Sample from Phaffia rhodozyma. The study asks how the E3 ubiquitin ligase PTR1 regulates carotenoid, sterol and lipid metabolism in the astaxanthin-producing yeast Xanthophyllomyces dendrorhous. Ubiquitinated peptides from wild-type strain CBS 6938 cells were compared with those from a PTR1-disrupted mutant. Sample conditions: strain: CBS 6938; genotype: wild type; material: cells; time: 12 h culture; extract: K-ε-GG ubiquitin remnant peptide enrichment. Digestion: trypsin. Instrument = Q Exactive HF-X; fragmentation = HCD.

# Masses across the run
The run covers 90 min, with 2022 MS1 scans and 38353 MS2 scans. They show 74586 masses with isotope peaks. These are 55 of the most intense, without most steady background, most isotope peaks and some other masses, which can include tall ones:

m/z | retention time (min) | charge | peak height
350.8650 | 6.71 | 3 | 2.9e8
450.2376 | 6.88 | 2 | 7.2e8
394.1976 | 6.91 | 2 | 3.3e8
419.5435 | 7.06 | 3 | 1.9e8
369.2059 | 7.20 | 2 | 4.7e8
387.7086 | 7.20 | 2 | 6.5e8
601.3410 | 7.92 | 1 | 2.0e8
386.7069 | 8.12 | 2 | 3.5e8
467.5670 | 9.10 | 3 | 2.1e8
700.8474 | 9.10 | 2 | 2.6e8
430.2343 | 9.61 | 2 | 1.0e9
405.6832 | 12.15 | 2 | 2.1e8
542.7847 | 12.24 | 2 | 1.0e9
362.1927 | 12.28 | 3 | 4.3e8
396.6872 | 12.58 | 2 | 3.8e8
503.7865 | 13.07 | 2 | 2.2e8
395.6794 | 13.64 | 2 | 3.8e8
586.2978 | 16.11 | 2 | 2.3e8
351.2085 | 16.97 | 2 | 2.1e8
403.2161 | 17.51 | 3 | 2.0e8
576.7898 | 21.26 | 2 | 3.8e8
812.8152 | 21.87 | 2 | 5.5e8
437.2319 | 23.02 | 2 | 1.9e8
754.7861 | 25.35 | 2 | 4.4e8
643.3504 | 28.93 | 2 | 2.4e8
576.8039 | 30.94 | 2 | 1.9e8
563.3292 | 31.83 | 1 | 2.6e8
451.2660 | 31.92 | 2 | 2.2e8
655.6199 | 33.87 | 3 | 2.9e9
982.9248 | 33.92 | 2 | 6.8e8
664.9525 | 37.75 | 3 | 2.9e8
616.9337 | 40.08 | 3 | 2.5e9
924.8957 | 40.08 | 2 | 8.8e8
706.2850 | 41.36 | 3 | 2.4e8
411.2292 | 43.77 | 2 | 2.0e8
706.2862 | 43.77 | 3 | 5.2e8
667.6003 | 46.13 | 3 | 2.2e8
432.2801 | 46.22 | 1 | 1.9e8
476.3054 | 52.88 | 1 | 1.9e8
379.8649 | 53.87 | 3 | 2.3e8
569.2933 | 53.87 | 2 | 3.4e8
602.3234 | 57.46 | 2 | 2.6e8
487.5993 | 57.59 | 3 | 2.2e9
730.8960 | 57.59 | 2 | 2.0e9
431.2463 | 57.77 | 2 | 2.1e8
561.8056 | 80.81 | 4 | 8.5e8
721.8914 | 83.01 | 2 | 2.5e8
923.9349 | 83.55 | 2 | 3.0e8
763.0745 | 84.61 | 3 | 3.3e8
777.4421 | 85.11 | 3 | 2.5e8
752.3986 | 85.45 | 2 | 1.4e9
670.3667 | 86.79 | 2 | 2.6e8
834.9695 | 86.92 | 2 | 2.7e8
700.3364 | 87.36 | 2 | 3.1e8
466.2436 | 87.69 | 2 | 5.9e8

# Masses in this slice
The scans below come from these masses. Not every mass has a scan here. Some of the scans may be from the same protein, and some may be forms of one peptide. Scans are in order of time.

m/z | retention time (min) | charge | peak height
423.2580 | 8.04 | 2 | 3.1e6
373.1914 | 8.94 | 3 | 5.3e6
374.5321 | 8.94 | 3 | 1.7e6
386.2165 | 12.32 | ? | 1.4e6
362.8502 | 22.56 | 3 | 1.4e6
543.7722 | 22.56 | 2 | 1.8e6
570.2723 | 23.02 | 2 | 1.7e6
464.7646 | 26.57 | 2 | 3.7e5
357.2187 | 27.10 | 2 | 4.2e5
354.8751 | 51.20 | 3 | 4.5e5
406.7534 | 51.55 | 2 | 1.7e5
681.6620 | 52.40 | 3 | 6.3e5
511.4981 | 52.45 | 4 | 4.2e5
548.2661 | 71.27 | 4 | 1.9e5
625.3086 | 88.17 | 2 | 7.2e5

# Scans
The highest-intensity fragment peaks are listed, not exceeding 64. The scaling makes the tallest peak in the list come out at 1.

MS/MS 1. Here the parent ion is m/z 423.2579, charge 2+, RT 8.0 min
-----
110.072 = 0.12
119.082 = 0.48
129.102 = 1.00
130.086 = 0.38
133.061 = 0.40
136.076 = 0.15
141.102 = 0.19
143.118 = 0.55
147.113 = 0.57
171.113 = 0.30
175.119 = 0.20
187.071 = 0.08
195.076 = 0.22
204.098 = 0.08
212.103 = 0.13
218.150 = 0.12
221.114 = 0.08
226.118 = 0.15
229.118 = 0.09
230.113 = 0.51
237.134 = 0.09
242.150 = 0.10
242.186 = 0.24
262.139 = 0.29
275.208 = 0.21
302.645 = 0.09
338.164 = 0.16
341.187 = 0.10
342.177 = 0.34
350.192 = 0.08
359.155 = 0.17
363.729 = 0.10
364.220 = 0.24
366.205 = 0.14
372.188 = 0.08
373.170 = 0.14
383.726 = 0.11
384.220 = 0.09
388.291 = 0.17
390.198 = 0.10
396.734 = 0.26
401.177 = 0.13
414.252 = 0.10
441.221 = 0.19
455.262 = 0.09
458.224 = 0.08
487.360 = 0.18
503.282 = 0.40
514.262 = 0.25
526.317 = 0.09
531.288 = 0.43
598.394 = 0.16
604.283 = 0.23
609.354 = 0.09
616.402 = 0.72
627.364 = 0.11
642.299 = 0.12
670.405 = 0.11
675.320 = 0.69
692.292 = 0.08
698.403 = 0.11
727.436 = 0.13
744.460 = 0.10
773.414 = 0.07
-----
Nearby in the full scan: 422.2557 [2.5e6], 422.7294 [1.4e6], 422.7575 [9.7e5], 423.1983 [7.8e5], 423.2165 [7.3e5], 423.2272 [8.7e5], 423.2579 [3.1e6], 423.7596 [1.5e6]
Sequences that fit:
#1 TQEVLKK | very strong, 99%
Protein: Splicing factor 3a subunit 2 (A0A0F7SHK5, Phaffia rhodozyma)
Identified fragments: 129.10 y1-H2O; 130.09 y1-NH3; 147.11 y1; 212.10 b2-H2O; 230.11 b2; 275.21 y2; 359.16 b3; 363.73 y6-H2O²⁺; 364.22 y6-NH3²⁺; 388.29 y3; 414.25 precursor-H2O²⁺; 458.22 b4; 487.36 y4; 598.39 y5-H2O; 616.40 y5; 727.44 y6-NH3; 744.46 y6

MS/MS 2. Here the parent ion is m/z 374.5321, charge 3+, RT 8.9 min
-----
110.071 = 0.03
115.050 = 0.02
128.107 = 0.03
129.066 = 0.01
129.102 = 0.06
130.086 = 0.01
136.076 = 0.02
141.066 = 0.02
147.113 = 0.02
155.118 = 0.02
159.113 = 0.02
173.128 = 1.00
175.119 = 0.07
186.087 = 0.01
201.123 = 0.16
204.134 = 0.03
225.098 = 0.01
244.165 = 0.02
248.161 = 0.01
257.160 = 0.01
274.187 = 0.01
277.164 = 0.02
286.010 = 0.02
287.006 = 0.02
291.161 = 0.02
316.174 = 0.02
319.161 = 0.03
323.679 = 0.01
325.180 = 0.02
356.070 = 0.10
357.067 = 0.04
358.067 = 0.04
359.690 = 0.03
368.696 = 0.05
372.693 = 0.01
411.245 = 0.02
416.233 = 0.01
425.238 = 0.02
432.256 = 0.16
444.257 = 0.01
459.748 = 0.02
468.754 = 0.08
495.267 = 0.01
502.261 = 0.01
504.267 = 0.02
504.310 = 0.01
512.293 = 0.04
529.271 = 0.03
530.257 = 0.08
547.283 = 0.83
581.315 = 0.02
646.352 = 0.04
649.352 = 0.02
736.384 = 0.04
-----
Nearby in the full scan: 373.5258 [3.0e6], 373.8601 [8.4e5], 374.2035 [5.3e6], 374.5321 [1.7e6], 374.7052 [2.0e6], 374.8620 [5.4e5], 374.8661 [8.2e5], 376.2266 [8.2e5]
Sequences that fit:
#1 GGASLSHTHVR | very strong, 99%
Protein: Aminomethyltransferase (A0A0F7SR62, Phaffia rhodozyma)
Identified fragments: 110.07 imm. H; 115.05 b2; 175.12 y1; 186.09 b3; 257.16 y2-NH3; 274.19 y2; 316.17 y5-H2O²⁺; 325.18 y5²⁺; 359.69 y6-H2O²⁺; 368.70 y6²⁺; 411.25 y3; 416.23 y7-H2O²⁺; 425.24 y7²⁺; 459.75 y8-H2O²⁺; 468.75 y8²⁺; 495.27 y4-NH3; 504.27 y9²⁺; 512.29 y4; 649.35 y5; 736.38 y6

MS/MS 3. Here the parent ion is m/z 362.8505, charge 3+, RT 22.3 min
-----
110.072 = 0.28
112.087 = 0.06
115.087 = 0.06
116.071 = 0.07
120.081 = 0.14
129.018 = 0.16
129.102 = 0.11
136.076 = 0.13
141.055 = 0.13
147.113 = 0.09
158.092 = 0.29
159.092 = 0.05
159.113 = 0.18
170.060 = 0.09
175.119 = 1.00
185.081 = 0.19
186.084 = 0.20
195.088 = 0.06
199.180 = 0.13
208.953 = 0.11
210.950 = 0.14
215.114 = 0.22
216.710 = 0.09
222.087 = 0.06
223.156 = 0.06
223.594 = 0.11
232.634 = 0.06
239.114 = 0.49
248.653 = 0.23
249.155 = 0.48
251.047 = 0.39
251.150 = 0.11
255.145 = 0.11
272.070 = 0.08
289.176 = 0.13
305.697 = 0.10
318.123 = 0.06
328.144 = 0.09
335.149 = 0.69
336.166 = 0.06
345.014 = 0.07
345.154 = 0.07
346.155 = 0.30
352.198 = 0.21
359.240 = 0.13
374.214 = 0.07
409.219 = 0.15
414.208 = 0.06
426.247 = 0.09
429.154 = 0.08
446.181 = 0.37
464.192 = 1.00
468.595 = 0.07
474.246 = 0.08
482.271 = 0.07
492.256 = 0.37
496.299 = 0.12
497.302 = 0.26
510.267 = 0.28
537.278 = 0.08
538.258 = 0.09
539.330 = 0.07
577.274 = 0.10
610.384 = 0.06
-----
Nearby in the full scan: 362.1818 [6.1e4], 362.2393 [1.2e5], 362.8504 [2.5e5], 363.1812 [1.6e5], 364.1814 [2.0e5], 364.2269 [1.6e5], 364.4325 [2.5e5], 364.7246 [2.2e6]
Sequences that fit:
#1 THLGTIEC(cam)R | very strong, 99%
Protein: Splicing factor 3a subunit 2 (A0A0F7SHK5, Phaffia rhodozyma)
Identified fragments: 110.07 imm. H; 112.09 imm. R-NH3; 158.09 y1-NH3; 175.12 y1; 223.16 int. HL-CO; 223.59 y3-H2O²⁺; 239.11 b2; 251.15 int. HL; 318.12 y2-NH3; 335.15 y2; 352.20 b3; 409.22 b4; 446.18 y3-H2O; 464.19 y3; 482.27 a5; 492.26 b5-H2O; 510.27 b5; 577.27 y4

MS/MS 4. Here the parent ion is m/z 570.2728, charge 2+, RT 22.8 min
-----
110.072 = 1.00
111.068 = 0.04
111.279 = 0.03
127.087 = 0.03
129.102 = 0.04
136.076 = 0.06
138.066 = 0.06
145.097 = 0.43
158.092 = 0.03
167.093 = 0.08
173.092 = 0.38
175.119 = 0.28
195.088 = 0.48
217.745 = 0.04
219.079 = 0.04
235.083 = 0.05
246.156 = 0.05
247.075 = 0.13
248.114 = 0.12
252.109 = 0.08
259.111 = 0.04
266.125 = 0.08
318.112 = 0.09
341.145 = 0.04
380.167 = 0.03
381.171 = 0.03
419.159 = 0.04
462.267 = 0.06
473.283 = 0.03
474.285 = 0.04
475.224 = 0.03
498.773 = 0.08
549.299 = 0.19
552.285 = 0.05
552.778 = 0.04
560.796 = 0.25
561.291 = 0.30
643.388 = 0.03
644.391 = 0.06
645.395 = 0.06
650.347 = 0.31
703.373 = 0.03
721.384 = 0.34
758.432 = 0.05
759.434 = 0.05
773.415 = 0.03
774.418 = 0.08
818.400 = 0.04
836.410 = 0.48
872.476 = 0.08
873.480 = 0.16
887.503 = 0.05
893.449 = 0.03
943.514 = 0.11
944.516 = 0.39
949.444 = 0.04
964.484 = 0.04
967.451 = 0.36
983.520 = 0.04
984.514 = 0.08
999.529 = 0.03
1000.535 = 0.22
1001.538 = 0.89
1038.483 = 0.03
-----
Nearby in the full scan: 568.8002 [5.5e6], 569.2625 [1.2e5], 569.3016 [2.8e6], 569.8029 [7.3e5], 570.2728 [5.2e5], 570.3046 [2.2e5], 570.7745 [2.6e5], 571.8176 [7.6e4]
Sequences that fit:
#1 TAMDATSTSVR | very strong, 99%
Protein: Uncharacterized protein (A0A0F7STH3, Phaffia rhodozyma)
Identified fragments: 145.10 a2; 158.09 y1-NH3; 173.09 b2; 175.12 y1; 318.11 int. AMD; 419.16 b4; 462.27 y4; 475.22 y9-H2O²⁺; 549.30 y5; 650.35 y6; 703.37 y7-H2O; 721.38 y7; 818.40 y8-H2O; 836.41 y8; 949.44 y9-H2O; 967.45 y9; 1038.48 y10
Another precursor seems to contribute: HGANNGLNLAR, 2+, precursor 568.80. Ions: 195.09 b2; 246.16 y2; 266.13 b3; 380.17 b4; 473.28 y4; 643.39 y6; 999.53 y10

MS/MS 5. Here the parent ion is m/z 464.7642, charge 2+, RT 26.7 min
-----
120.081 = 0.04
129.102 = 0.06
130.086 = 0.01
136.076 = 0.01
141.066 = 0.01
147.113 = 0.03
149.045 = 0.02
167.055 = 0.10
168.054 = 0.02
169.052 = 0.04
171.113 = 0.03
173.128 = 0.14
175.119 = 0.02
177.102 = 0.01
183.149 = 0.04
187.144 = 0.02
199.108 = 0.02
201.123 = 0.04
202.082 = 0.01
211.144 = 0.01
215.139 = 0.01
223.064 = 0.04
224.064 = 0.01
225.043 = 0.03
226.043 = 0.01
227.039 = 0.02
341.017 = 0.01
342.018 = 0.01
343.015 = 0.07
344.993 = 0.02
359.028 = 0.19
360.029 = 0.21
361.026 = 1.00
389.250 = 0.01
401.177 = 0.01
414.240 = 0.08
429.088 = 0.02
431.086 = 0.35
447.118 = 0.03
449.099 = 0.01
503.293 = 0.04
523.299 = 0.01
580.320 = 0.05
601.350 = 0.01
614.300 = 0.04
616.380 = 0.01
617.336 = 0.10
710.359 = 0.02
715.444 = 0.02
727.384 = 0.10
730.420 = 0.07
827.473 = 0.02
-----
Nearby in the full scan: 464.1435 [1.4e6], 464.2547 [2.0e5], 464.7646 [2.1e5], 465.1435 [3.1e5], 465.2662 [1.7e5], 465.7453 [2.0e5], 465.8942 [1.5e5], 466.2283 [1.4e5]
Sequences that fit:
#1 TPINNTLR | strong, 90%
Protein: Uncharacterized protein (A0A0F7SM10, Phaffia rhodozyma)
Identified fragments: 171.11 a2; 175.12 y1; 199.11 b2; 389.25 y3; 414.24 y7²⁺; 503.29 y4; 617.34 y5; 730.42 y6; 827.47 y7
Another precursor seems to contribute: SGGFGGPPPR, 2+, precursor 464.74. Ions: 202.08 b3; 523.30 y5; 580.32 y6; 727.38 y7

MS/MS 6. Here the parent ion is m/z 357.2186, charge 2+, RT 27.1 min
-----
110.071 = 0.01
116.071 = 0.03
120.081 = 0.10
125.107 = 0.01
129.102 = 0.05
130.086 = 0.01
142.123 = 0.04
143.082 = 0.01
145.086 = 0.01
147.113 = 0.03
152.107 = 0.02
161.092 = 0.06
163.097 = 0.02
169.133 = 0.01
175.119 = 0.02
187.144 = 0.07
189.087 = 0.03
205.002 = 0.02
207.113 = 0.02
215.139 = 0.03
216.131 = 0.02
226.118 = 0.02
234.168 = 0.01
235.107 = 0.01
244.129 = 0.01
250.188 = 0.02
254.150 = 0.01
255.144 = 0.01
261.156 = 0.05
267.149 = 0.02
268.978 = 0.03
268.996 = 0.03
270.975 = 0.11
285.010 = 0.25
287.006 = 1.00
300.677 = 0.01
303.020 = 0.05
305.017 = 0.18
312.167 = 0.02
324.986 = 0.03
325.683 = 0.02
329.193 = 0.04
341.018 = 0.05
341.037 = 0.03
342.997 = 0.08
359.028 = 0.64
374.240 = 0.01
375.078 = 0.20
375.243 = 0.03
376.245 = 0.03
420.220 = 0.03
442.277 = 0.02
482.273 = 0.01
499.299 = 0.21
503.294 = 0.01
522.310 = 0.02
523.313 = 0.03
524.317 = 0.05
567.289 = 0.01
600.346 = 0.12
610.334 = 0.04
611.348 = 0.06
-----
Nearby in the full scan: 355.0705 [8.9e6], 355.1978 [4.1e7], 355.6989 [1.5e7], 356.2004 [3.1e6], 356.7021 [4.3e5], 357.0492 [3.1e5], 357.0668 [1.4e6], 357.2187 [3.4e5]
Sequences that fit:
#1 LTGLGPR | strong, 90%
Protein: Aminomethyltransferase (A0A0F7SR62, Phaffia rhodozyma)
Identified fragments: 175.12 y1; 187.14 a2; 215.14 b2; 254.15 b3-H2O; 255.14 y2-NH3; 300.68 y6²⁺; 312.17 y3-NH3; 329.19 y3; 442.28 y4; 482.27 y5-NH3; 499.30 y5; 600.35 y6

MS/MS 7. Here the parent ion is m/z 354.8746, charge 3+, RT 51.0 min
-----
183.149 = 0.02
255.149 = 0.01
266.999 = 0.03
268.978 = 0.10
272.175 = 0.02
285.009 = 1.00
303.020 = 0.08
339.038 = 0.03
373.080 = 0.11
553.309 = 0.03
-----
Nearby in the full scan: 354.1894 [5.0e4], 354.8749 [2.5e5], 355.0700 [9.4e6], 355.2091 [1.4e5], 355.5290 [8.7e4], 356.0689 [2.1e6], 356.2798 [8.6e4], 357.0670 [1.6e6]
Sequences that fit:
#1 WIPLPAHTK | weak, 60%
Protein: tRNA (guanine(37)-N1)-methyltransferase (TRM5, A0A0F7SGL9, Phaffia rhodozyma), if the peptide is right
Identified fragments: 272.18 a2; 553.31 y5

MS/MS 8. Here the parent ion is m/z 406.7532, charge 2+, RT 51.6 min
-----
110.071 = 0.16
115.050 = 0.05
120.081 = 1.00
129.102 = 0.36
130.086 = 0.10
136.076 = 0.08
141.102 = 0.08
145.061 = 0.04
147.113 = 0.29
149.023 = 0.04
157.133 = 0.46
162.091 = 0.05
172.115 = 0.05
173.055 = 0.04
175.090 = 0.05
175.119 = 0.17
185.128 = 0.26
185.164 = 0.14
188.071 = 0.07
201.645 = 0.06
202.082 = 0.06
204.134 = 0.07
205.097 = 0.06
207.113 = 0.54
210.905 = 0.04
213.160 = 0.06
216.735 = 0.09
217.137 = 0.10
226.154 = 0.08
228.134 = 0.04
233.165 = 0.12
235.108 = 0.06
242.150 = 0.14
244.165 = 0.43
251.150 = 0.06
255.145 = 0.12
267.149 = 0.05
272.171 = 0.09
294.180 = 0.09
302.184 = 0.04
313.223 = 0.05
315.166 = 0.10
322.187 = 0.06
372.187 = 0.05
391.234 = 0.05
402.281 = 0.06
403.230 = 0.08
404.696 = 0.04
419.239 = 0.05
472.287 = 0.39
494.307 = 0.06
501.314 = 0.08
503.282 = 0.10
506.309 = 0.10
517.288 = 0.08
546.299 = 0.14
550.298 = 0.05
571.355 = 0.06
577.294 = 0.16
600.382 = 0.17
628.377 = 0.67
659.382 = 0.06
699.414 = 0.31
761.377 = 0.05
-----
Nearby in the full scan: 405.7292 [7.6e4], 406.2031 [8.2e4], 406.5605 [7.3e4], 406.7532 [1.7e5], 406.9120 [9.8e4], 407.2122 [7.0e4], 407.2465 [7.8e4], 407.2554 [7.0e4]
Sequences that fit:
#1 LAGVSIPR | very strong, 99%
Protein: Uncharacterized protein (A0A0F7STH3, Phaffia rhodozyma)
Identified fragments: 157.13 a2; 175.12 y1; 185.13 b2; 228.13 y4-NH3²⁺; 242.15 b3; 255.15 y2-NH3; 272.17 y2; 315.17 int. AGVS; 472.29 y4; 571.36 y5; 628.38 y6; 699.41 y7

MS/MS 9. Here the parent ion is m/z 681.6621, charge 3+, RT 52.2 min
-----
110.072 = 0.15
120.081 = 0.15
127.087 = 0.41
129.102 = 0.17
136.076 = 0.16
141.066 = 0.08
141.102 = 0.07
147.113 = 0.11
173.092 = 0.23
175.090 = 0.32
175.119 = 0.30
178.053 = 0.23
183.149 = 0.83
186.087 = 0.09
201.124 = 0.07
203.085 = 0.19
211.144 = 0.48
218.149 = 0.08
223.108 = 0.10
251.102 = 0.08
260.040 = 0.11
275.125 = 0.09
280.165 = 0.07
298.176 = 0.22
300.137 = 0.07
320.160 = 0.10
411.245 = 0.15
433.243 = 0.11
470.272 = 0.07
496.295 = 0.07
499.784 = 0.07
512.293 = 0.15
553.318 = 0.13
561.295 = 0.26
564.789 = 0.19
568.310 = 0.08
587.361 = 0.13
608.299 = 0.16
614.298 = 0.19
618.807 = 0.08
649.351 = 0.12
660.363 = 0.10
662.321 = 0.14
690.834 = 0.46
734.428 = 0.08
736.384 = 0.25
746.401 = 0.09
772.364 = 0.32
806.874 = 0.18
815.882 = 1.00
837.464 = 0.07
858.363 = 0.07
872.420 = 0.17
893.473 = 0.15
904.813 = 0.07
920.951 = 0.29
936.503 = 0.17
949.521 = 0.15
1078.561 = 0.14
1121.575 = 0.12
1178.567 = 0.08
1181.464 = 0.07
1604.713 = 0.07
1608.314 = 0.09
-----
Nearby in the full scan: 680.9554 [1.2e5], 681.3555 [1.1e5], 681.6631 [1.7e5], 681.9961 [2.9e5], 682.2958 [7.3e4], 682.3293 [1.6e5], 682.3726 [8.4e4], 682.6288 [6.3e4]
Compared with scan 2, this peptide measures about 921.39 Da heavier. Recurring here: that scan's y1, y3, y4, y5 and y6.
Sequences that fit:
#1 AMPLSYGSDGGASLSHTHVR | very strong, 99%
Protein: Aminomethyltransferase (A0A0F7SR62, Phaffia rhodozyma)
Identified fragments: 110.07 imm. H; 136.08 imm. Y; 175.09 a2; 175.12 y1; 183.15 int. PL-CO; 186.09 int. GGA; 201.12 int. LS; 203.09 b2; 211.14 int. PL; 223.11 int. SY-CO; 251.10 int. SY; 280.17 int. PLS-H2O; 298.18 int. PLS; 300.14 b3; 411.25 y3; 512.29 y4; 561.30 y11²⁺; 614.30 y18³⁺; 618.81 y12²⁺; 649.35 y5; 662.32 y13²⁺; 690.83 y14²⁺; 736.38 y6; 772.36 y15²⁺; 806.87 y16-H2O²⁺; 815.88 y16²⁺; 872.42 y17²⁺; 920.95 y18²⁺; 936.50 y8; 1121.58 y11

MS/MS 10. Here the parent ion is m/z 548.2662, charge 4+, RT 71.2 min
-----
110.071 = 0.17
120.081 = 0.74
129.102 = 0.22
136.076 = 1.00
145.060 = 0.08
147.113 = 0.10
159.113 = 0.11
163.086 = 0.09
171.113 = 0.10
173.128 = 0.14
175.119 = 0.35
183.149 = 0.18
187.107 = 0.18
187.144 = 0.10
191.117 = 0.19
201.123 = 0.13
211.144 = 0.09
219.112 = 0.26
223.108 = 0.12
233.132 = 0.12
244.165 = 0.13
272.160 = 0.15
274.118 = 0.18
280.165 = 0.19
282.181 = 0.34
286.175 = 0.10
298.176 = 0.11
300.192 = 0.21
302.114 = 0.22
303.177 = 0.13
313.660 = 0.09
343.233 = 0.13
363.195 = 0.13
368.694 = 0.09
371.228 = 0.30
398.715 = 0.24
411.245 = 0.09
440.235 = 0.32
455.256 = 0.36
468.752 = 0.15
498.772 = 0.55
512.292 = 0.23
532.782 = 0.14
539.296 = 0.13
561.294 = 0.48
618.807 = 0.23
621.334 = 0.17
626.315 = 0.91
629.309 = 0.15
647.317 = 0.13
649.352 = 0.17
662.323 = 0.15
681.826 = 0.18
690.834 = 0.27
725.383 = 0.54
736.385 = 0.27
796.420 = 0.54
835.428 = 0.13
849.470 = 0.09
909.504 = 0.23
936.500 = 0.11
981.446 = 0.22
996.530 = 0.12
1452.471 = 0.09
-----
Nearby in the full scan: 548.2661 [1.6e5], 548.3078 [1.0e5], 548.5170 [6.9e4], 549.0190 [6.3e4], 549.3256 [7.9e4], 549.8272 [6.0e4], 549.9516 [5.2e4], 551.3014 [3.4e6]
Against scan 9, this peptide measures about 147.07 Da heavier. Recurring here: scan 9's y4, y5, y6, y8, y11²⁺, y12²⁺, y13²⁺ and y14²⁺.
Sequences that fit:
#1 FAMPLSYGSDGGASLSHTHVR | very strong, 99%
Protein: Aminomethyltransferase (A0A0F7SR62, Phaffia rhodozyma)
Identified fragments: 110.07 imm. H; 120.08 imm. F; 136.08 imm. Y; 175.12 y1; 191.12 a2; 219.11 b2; 272.16 int. ASL; 280.17 int. PLS-H2O; 298.18 int. PLS; 368.69 y6²⁺; 411.25 y3; 468.75 y8²⁺; 512.29 y4; 532.78 y10²⁺; 561.29 y11²⁺; 618.81 y12²⁺; 629.31 b6-H2O; 647.32 b6; 649.35 y5; 662.32 y13²⁺; 681.83 y14-H2O²⁺; 690.83 y14²⁺; 736.39 y6; 849.47 y7; 936.50 y8

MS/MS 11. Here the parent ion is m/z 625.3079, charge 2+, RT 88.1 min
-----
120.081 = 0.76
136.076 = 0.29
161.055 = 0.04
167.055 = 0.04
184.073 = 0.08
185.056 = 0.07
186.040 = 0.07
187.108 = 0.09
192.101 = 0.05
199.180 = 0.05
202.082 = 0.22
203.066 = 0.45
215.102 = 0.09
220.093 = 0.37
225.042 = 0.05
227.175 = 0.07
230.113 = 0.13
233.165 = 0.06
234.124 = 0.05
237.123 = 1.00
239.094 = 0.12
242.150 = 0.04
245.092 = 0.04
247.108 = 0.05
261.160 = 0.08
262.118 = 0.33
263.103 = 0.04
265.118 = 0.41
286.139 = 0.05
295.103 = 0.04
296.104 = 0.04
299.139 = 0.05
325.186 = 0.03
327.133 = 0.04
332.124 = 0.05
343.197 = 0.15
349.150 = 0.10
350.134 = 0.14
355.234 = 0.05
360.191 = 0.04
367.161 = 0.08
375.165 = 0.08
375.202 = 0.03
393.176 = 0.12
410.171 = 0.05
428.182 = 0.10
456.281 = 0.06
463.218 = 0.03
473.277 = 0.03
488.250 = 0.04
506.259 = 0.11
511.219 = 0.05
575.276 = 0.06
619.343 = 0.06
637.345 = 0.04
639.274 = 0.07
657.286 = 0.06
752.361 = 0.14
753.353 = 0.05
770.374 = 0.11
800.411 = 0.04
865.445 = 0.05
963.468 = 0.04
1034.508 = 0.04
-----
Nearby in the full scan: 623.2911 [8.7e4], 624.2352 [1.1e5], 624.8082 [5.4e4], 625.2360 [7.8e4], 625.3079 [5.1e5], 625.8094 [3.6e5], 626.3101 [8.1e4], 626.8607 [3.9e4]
Sequences that fit:
#1 TYYTQLLFNS | very strong, 99%
Protein: Splicing factor 3a subunit 2 (A0A0F7SHK5, Phaffia rhodozyma)
Identified fragments: 120.08 imm. F; 136.08 imm. Y; 199.18 int. LL-CO; 202.08 y2-H2O; 203.07 y2-NH3; 220.09 y2; 227.18 int. LL; 230.11 int. TQ; 233.17 int. LF-CO; 234.12 int. FN-CO; 237.12 a2; 242.15 int. QL; 247.11 b2-H2O; 261.16 int. LF; 262.12 int. FN; 265.12 b2; 299.14 int. YY-CO; 325.19 int. TQL-H2O; 327.13 int. YY; 343.20 int. TQL; 349.15 y3-H2O; 350.13 y3-NH3; 355.23 int. QLL; 367.16 y3; 375.17 int. YTQ-H2O; 375.20 int. LFN; 393.18 int. YTQ; 410.17 b3-H2O; 428.18 b3; 456.28 int. TQLL; 463.22 y4-NH3; 506.26 int. YTQL; 511.22 b4-H2O; 639.27 b5-H2O; 657.29 b5; 752.36 b6-H2O; 770.37 b6; 865.45 b7-H2O

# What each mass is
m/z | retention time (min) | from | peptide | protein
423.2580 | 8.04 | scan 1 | TQEVLKK | Splicing factor 3a subunit 2 (A0A0F7SHK5)
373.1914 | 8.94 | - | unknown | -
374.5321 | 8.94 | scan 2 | GGASLSHTHVR | Aminomethyltransferase (A0A0F7SR62)
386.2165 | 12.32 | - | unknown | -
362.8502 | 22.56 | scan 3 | THLGTIEC(cam)R | Splicing factor 3a subunit 2 (A0A0F7SHK5)
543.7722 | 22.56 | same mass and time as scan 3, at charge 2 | THLGTIEC(cam)R | Splicing factor 3a subunit 2 (A0A0F7SHK5)
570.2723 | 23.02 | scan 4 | TAMDATSTSVR | Uncharacterized protein (A0A0F7STH3)
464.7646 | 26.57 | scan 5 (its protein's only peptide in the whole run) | TPINNTLR | Uncharacterized protein (A0A0F7SM10) (rests on one peptide)
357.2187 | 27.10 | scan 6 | LTGLGPR | Aminomethyltransferase (A0A0F7SR62)
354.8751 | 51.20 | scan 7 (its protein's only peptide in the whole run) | WIPLPAHTK (uncertain) | TRM5, if the peptide is right (rests on one peptide)
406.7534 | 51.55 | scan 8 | LAGVSIPR | Uncharacterized protein (A0A0F7STH3)
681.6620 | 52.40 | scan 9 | AMPLSYGSDGGASLSHTHVR | Aminomethyltransferase (A0A0F7SR62)
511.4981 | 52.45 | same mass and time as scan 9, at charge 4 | AMPLSYGSDGGASLSHTHVR | Aminomethyltransferase (A0A0F7SR62)
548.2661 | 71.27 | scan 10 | FAMPLSYGSDGGASLSHTHVR | Aminomethyltransferase (A0A0F7SR62)
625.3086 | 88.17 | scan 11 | TYYTQLLFNS | Splicing factor 3a subunit 2 (A0A0F7SHK5)

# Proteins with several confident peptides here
- Scans 1, 3 and 11: 3 peptides of Splicing factor 3a subunit 2 (A0A0F7SHK5, Phaffia rhodozyma). These scans cover residues 49-57, 102-108 and 214-223 of its 223 residues.
- Scans 2, 6, 9 and 10: 4 peptides of Aminomethyltransferase (A0A0F7SR62, Phaffia rhodozyma). These scans cover residues 67-87 and 271-277 of its 431 residues.
- Scans 4 and 8: 2 peptides of Uncharacterized protein (A0A0F7STH3, Phaffia rhodozyma). These scans cover residues 112-122 and 186-193 of its 462 residues.